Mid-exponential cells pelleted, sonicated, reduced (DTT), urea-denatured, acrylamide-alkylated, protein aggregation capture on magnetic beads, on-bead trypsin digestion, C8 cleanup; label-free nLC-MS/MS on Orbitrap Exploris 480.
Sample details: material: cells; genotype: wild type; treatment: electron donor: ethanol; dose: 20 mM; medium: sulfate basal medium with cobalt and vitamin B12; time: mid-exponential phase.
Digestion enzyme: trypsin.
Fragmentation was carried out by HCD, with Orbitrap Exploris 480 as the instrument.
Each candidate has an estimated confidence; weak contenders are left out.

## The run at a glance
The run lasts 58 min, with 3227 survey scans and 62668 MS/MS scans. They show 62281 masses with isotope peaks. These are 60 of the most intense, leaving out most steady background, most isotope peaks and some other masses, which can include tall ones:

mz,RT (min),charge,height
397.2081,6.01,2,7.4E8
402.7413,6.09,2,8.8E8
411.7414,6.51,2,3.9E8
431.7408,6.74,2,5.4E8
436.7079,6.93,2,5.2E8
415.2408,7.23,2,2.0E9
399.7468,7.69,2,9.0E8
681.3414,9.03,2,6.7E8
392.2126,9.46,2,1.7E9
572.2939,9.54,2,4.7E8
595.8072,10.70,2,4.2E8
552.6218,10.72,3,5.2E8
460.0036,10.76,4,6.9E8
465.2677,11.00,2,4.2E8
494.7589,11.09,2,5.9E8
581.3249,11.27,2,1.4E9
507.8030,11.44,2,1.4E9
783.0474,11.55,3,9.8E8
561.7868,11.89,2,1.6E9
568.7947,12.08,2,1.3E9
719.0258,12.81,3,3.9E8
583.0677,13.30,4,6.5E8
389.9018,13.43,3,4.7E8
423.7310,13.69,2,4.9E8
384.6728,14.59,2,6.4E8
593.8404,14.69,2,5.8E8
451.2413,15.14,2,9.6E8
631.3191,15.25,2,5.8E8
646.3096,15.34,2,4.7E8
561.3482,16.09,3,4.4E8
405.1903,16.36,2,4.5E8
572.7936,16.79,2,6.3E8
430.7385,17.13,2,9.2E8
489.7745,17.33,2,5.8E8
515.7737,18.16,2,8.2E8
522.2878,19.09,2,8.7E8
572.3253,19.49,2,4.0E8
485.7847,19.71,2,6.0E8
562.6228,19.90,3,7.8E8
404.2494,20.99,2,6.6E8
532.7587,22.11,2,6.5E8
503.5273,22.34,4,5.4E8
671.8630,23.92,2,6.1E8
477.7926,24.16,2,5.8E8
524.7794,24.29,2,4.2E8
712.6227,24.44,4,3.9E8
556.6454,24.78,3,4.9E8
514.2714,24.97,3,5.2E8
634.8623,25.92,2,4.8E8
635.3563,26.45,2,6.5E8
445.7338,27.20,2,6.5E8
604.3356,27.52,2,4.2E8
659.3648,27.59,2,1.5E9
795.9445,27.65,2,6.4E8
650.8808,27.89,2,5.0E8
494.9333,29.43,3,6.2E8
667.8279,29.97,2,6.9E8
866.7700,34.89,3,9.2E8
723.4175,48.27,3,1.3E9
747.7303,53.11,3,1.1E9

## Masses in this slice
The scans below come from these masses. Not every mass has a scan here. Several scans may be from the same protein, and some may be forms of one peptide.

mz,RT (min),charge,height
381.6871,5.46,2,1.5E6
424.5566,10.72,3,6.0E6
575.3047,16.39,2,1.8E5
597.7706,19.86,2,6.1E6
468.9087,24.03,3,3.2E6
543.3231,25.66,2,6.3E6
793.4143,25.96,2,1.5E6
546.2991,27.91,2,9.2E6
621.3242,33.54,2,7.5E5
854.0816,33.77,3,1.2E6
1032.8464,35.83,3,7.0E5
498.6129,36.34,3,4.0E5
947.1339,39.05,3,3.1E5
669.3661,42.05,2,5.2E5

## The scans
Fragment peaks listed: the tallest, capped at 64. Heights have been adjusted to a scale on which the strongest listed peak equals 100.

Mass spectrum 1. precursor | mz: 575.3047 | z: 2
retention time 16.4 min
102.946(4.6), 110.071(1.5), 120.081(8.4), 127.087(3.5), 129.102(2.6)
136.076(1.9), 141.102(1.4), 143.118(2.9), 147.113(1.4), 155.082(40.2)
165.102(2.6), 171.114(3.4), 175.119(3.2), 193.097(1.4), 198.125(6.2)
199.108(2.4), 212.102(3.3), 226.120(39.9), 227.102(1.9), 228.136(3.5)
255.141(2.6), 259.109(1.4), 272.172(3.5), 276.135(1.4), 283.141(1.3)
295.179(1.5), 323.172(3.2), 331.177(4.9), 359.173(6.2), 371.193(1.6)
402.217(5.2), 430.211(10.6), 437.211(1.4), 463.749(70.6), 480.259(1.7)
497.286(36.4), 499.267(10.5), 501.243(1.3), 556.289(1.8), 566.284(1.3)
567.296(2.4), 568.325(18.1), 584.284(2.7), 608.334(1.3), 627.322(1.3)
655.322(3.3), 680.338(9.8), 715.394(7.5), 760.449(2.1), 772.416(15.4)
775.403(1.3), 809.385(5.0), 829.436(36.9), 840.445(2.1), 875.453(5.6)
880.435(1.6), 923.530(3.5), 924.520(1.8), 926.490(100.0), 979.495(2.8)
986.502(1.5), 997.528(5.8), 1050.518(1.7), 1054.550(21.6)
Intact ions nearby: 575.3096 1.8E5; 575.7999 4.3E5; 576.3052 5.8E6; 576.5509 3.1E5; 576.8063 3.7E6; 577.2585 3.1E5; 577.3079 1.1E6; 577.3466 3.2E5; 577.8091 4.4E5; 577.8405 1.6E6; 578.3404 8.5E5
Match: VAGIEPYGTSR
Assignment confidence: 40%
Labelled peaks: {"imm. Y": 136.076, "a2": 143.118, "b2": 171.114, "y1": 175.119, "b3": 228.136, "y5-H2O++": 283.141, "y4-H2O": 402.217, "y6": 680.338, "y7": 809.385, "y9": 979.495, "y10": 1050.518}

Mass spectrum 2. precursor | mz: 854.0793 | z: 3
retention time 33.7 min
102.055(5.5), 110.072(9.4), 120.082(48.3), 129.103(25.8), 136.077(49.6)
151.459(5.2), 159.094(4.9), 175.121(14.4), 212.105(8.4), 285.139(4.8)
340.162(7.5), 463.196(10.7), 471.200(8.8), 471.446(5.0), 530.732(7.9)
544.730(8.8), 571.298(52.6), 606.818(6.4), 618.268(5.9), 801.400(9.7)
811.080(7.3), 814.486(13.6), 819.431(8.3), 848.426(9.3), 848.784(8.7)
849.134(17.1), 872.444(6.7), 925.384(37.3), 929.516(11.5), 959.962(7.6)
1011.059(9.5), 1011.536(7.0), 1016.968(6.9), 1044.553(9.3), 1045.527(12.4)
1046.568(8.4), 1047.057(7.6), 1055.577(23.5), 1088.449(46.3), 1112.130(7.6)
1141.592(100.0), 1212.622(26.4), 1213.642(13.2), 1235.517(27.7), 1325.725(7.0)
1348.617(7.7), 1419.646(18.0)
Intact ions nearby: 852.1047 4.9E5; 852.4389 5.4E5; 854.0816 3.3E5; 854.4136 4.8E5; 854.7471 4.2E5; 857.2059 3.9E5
Match: HFADPNEGGYFLAPDDGEQLLVR
Assignment confidence: 99%
Labelled peaks: {"imm. E": 102.055, "imm. H": 110.072, "imm. F": 120.082, "imm. Y": 136.077, "y1": 175.121, "internal PN": 212.105, "b2": 285.139, "b9++": 463.196, "b4": 471.200, "b10++": 544.730, "y10++": 571.298, "y11++": 606.818, "b11++": 618.268, "y7": 814.486, "b9": 925.384, "y8": 929.516, "y9": 1044.553, "y19++": 1045.527, "b10": 1088.449, "y10": 1141.592, "y11": 1212.622, "b11": 1235.517, "y12": 1325.725, "b12": 1348.617, "b13": 1419.646}

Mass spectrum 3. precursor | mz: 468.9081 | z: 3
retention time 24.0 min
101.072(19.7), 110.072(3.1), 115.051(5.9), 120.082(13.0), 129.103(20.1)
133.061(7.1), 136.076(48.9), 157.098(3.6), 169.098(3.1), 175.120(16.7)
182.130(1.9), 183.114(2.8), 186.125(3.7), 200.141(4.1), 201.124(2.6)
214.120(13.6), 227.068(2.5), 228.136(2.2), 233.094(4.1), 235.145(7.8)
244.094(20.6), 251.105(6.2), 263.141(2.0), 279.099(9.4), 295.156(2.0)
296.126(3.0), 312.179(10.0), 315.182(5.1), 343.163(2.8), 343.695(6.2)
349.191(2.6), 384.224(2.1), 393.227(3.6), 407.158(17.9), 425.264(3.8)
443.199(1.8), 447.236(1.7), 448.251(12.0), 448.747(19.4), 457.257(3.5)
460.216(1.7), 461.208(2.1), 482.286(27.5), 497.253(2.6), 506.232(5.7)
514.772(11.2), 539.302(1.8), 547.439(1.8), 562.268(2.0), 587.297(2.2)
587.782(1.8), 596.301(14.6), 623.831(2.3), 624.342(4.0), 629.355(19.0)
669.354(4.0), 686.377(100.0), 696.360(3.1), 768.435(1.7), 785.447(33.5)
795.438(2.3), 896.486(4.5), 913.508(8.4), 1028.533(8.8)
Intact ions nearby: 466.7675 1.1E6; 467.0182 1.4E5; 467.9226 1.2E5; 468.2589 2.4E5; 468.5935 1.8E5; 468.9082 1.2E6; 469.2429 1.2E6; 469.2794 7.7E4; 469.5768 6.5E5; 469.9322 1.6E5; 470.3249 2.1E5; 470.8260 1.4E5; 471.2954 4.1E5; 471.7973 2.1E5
Match: GGVYDQVGFGLHR
Assignment confidence: 99%
Labelled peaks: {"imm. Q": 101.072, "imm. H": 110.072, "b2": 115.051, "imm. F": 120.082, "internal GV-CO": 129.103, "imm. Y": 136.076, "internal GV": 157.098, "y1": 175.120, "a3": 186.125, "internal QV-CO": 200.141, "b3": 214.120, "internal QV": 228.136, "internal VY-CO": 235.145, "internal DQ": 244.094, "internal YD-CO": 251.105, "internal VY": 263.141, "internal YD": 279.099, "y2-NH3": 295.156, "y2": 312.179, "y5++": 315.182, "internal DQV": 343.163, "y6++": 343.695, "y7++": 393.227, "internal YDQ": 407.158, "y3": 425.264, "y8-NH3++": 448.747, "y8++": 457.257, "y4": 482.286, "y9++": 514.772, "y10-H2O++": 587.297, "y10++": 596.301, "y5": 629.355, "y6-NH3": 669.354, "y6": 686.377, "y7": 785.447, "y8-NH3": 896.486, "y8": 913.508, "y9": 1028.533}

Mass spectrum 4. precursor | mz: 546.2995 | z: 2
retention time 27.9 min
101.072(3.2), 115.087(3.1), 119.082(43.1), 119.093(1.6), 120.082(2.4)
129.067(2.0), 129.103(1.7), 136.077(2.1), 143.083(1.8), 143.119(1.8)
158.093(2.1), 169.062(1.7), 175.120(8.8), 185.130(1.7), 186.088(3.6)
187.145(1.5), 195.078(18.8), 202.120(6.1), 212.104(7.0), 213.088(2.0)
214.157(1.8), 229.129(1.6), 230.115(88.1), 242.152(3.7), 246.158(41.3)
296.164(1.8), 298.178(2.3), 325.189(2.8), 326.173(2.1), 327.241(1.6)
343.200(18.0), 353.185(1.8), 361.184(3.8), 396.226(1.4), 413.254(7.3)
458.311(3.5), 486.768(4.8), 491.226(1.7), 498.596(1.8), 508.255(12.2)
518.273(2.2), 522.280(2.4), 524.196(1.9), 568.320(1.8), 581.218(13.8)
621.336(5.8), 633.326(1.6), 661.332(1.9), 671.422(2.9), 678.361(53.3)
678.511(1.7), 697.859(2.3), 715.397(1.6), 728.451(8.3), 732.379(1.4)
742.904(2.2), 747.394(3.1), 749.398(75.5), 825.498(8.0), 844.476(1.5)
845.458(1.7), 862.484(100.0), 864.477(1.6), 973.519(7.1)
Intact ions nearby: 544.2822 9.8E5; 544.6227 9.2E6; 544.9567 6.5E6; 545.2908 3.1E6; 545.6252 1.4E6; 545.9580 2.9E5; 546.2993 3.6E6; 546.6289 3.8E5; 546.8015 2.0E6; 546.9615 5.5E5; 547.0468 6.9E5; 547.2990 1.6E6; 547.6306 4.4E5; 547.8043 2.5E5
Match: TQLAGIFDAR
Assignment confidence: 99%
Labelled peaks: {"imm. Q": 101.072, "imm. F": 120.082, "internal AG": 129.067, "y1-NH3": 158.093, "y1": 175.120, "internal LA": 185.130, "a2": 202.120, "b2-H2O": 212.104, "b2-NH3": 213.088, "internal QL-CO": 214.157, "y2-NH3": 229.129, "b2": 230.115, "internal QL": 242.152, "y2": 246.158, "b3-H2O": 325.189, "b3-NH3": 326.173, "b3": 343.200, "y3": 361.184, "b4-H2O": 396.226, "y9-H2O++": 486.768, "y4-NH3": 491.226, "y4": 508.255, "y5": 621.336, "y6-NH3": 661.332, "y6": 678.361, "y7-NH3": 732.379, "y7": 749.398, "y8-H2O": 844.476, "y8-NH3": 845.458, "y8": 862.484, "y9-NH3": 973.519}

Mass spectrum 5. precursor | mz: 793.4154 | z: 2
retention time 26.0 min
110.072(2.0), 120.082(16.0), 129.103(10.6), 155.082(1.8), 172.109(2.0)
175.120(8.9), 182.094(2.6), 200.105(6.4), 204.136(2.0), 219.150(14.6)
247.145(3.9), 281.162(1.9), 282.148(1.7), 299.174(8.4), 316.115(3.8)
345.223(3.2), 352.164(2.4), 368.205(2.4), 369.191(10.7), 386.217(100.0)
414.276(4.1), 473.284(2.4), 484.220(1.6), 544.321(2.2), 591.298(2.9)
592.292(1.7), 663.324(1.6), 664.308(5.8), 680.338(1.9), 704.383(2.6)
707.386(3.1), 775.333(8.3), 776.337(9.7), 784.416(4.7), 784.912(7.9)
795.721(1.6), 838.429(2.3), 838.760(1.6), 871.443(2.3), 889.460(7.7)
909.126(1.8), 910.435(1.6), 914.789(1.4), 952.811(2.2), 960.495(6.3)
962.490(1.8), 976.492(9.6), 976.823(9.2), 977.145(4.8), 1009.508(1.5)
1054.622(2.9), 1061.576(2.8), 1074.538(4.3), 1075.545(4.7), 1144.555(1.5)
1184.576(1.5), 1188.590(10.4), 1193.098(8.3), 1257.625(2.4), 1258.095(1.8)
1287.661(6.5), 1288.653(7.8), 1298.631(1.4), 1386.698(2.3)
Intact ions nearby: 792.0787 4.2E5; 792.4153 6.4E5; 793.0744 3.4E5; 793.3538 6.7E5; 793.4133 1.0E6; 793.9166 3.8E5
Match: QAVVNNAGQIMDAVR
Assignment confidence: 99%
Labelled peaks: {"a2": 172.109, "y1": 175.120, "b2-H2O": 182.094, "b2": 200.105, "b3-H2O": 281.162, "b3-NH3": 282.148, "b3": 299.174, "y3": 345.223, "y5": 591.298, "b7-NH3": 680.338, "y6": 704.383, "prec-H2O++": 784.416, "prec-NH3++": 784.912, "y8-H2O": 871.443, "y8": 889.460, "y9": 960.495, "y10": 1074.538, "y10 isotope": 1075.545, "y11": 1188.590, "y12": 1287.661, "y12 isotope": 1288.653, "y13": 1386.698}

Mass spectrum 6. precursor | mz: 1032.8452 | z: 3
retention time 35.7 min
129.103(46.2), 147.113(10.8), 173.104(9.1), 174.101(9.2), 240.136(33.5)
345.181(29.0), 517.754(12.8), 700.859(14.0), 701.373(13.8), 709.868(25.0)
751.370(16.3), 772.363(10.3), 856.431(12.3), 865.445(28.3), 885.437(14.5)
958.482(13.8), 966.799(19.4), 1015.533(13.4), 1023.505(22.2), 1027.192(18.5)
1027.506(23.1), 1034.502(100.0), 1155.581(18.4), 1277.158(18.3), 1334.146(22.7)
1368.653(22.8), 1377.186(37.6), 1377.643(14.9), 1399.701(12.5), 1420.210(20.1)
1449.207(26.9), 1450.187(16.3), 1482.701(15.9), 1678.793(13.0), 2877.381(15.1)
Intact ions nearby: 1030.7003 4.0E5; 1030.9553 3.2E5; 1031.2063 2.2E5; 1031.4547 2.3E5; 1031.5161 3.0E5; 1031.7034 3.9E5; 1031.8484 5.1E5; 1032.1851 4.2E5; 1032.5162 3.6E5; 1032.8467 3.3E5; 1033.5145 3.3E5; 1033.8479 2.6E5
Match: EKSPYLLQHAHNPVDWFPWGEEAFAK
Assignment confidence: 90%
Labelled peaks: {"y1-H2O": 129.103, "y1": 147.113, "b2-H2O": 240.136, "b3": 345.181, "y9++": 517.754, "b12-H2O++": 700.859, "b12++": 709.868, "y7": 751.370, "b15-H2O++": 856.431, "b15++": 865.445, "b16++": 958.482, "b17-NH3++": 1023.505, "y9": 1034.502, "y24++": 1420.210, "y12": 1482.701, "y14": 1678.793}

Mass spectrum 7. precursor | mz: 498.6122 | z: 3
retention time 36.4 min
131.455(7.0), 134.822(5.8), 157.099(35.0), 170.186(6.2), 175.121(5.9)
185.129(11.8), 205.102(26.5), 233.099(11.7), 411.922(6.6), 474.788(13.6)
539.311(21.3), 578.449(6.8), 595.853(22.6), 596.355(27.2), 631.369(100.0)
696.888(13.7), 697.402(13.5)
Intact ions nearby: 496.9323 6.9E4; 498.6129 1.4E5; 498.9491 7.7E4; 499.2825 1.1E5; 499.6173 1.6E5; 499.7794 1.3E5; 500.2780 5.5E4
Match: TMALEILEYVRR
Assignment confidence: 99%
Labelled peaks: {"y1": 175.121, "internal AL": 185.129, "a2": 205.102, "b2": 233.099, "y7++": 474.788, "y8++": 539.311, "y9++": 595.853, "y9++ isotope": 596.355, "y10++": 631.369, "y11++": 696.888}

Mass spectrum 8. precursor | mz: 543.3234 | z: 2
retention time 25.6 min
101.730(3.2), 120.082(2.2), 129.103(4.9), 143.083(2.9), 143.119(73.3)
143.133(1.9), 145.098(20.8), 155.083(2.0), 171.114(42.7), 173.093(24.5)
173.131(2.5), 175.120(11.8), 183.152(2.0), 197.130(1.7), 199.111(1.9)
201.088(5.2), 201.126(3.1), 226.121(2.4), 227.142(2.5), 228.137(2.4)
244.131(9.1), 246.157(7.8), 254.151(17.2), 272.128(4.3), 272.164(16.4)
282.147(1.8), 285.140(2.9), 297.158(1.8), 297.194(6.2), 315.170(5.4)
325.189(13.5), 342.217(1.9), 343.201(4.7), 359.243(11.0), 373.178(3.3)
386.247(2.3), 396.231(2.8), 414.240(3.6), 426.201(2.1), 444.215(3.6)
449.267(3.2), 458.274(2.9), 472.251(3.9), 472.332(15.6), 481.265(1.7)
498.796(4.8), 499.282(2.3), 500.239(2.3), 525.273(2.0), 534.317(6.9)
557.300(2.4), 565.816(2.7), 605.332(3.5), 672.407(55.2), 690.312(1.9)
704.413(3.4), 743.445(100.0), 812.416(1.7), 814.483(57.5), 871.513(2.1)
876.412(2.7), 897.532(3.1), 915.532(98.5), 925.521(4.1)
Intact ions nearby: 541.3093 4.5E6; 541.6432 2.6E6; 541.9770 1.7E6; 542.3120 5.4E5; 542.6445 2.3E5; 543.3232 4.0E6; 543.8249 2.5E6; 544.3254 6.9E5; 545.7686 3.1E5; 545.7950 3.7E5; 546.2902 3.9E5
Match: AVTAAEALLAR
Assignment confidence: 99%
Labelled peaks: {"internal AA": 143.083, "a2": 143.119, "internal TA-CO": 145.098, "internal TA-H2O": 155.083, "b2": 171.114, "internal TA": 173.093, "internal VT-CO": 173.131, "y1": 175.120, "internal AE": 201.088, "internal VT": 201.126, "internal TAA-H2O": 226.121, "internal TAA": 244.131, "y2": 246.157, "b3-H2O": 254.151, "internal AAE": 272.128, "b3": 272.164, "b4-H2O": 325.189, "y3-NH3": 342.217, "b4": 343.201, "y3": 359.243, "b5-H2O": 396.231, "b5": 414.240, "y9-H2O++": 449.267, "y9++": 458.274, "y4": 472.332, "y10-H2O++": 498.796, "b6-H2O": 525.273, "prec-H2O++": 534.317, "y6": 672.407, "y7": 743.445, "y8": 814.483, "y9-H2O": 897.532, "y9": 915.532}

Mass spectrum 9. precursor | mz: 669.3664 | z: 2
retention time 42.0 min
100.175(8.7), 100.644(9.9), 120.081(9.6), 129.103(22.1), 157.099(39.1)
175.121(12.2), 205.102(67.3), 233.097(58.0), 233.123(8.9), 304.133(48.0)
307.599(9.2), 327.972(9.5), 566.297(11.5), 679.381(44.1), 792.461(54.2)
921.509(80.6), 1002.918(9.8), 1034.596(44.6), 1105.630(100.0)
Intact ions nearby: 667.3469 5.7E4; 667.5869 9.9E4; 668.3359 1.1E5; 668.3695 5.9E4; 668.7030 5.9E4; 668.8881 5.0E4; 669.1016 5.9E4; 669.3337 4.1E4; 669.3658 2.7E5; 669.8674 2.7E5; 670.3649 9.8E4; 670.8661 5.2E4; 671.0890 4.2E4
Match: TMALEILEYVR
Assignment confidence: 99%
Labelled peaks: {"y1": 175.121, "a2": 205.102, "b2": 233.097, "b3": 304.133, "y4": 566.297, "y5": 679.381, "y6": 792.461, "y7": 921.509, "y8": 1034.596, "y9": 1105.630}

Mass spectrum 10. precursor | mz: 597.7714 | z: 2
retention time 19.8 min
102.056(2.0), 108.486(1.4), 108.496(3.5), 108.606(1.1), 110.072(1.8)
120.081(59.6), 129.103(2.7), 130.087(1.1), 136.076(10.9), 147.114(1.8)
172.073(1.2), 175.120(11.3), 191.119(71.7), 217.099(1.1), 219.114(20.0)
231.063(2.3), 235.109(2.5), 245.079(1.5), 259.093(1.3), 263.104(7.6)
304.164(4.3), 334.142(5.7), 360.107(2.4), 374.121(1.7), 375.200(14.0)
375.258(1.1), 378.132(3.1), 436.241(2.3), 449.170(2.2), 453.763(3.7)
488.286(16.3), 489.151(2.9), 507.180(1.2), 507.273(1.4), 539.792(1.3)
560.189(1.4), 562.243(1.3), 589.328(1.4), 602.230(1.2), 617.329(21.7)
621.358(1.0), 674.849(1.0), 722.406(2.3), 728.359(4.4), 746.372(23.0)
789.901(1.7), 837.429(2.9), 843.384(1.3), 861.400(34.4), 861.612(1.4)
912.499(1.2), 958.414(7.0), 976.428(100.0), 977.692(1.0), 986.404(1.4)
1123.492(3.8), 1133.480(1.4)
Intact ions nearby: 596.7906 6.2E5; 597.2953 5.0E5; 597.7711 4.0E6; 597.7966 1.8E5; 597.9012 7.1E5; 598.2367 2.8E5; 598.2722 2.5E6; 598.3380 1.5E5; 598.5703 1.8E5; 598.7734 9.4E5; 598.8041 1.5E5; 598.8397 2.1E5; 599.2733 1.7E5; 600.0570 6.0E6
Match: AFDDEELAER
Assignment confidence: 99%
Labelled peaks: {"imm. E": 102.056, "imm. F": 120.081, "y1": 175.120, "a2": 191.119, "b2": 219.114, "internal DD": 231.063, "internal FD-CO": 235.109, "internal DE": 245.079, "internal EE": 259.093, "internal FD": 263.104, "y2": 304.164, "b3": 334.142, "internal DDE": 360.107, "internal DEE": 374.121, "y3": 375.200, "internal FDD": 378.132, "b4": 449.170, "y4": 488.286, "internal DDEE": 489.151, "y5": 617.329, "y6-H2O": 728.359, "y6": 746.372, "y7-H2O": 843.384, "y7": 861.400, "y8-H2O": 958.414, "y8": 976.428, "y9": 1123.492}

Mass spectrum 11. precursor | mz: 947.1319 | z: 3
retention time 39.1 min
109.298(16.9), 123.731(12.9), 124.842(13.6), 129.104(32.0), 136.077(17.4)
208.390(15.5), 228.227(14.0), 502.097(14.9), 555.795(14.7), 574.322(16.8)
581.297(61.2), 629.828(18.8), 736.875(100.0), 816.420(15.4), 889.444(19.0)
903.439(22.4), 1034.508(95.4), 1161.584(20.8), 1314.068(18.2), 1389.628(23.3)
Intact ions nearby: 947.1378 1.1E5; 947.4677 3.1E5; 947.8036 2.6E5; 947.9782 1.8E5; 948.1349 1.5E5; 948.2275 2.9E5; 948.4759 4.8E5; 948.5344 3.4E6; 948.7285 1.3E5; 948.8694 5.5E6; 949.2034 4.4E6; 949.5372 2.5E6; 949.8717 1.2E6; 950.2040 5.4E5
Relative to scan 6, this peptide measures about 257.14 Da lighter. The peaks in common include that scan's y9. Shifted by that mass, divided by the ion's charge: that scan's b12++ to 581.297 (b10++ here), b15++ to 736.875 (b13++ here).
Match: SPYLLQHAHNPVDWFPWGEEAFAK
Assignment confidence: 60%
Labelled peaks: {"y1-H2O": 129.104, "imm. Y": 136.077, "b5": 574.322, "b10++": 581.297, "b11++": 629.828, "b13++": 736.875, "b15++": 903.439, "y9": 1034.508, "b10": 1161.584}

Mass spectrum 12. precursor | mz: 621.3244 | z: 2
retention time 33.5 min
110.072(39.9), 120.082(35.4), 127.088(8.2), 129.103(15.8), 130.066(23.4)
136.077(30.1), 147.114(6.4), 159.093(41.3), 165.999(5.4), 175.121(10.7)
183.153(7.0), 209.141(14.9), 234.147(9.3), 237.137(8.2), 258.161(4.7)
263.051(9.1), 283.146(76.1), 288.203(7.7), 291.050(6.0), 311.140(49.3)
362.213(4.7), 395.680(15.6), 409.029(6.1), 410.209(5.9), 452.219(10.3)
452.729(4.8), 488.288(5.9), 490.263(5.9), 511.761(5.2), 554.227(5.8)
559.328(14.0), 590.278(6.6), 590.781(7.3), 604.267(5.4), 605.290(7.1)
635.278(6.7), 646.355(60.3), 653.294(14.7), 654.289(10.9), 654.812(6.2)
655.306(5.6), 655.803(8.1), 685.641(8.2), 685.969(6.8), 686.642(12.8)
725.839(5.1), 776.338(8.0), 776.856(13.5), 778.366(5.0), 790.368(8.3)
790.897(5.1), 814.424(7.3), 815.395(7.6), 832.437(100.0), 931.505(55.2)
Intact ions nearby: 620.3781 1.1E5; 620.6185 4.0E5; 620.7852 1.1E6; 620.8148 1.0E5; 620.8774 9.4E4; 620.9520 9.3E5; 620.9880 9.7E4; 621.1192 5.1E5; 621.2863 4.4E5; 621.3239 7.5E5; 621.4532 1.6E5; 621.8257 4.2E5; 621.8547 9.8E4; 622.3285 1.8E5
Match: FYVWSAAELR
Assignment confidence: 99%
Labelled peaks: {"imm. F": 120.082, "imm. Y": 136.077, "imm. W": 159.093, "y1": 175.121, "a2": 283.146, "y2": 288.203, "b2": 311.140, "b3": 410.209, "y4": 488.288, "y5": 559.328, "y6": 646.355, "y7-H2O": 814.424, "y7": 832.437, "y8": 931.505}

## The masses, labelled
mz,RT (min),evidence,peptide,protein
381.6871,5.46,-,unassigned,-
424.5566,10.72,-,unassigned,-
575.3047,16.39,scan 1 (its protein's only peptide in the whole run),VAGIEPYGTSR (only a guess),"Chromosome partitioning protein ParA (A0A4P6HM22), if the peptide is right (rests on one peptide)"
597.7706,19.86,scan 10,AFDDEELAER,Thioredoxin domain-containing protein (A0A4P6HKX5)
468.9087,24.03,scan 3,GGVYDQVGFGLHR,Thioredoxin domain-containing protein (A0A4P6HKX5)
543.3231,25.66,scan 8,AVTAAEALLAR,Thioredoxin domain-containing protein (A0A4P6HKX5)
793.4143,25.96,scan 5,QAVVNNAGQIMDAVR,Thioredoxin domain-containing protein (A0A4P6HKX5)
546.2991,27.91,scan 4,TQLAGIFDAR,Thioredoxin domain-containing protein (A0A4P6HKX5)
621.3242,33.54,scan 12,FYVWSAAELR,Thioredoxin domain-containing protein (A0A4P6HKX5)
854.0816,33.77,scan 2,HFADPNEGGYFLAPDDGEQLLVR,Thioredoxin domain-containing protein (A0A4P6HKX5)
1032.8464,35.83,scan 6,EKSPYLLQHAHNPVDWFPWGEEAFAK,Thioredoxin domain-containing protein (A0A4P6HKX5)
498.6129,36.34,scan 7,TMALEILEYVRR,Thioredoxin domain-containing protein (A0A4P6HKX5)
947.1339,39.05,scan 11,SPYLLQHAHNPVDWFPWGEEAFAK (uncertain),"Thioredoxin domain-containing protein (A0A4P6HKX5), if the peptide is right"
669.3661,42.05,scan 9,TMALEILEYVR,Thioredoxin domain-containing protein (A0A4P6HKX5)

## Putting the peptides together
- Scans 2, 3, 4, 5, 6, 7, 8, 9, 10 and 12: 10 peptides of Thioredoxin domain-containing protein (C3Y92_11335, A0A4P6HKX5, Solidesulfovibrio carbinolicus). These scans cover residues 12-37, 154-168, 192-201, 246-258, 298-309, 333-342, 443-463 and 522-544 of its 697 residues. Scan 11 may belong here too.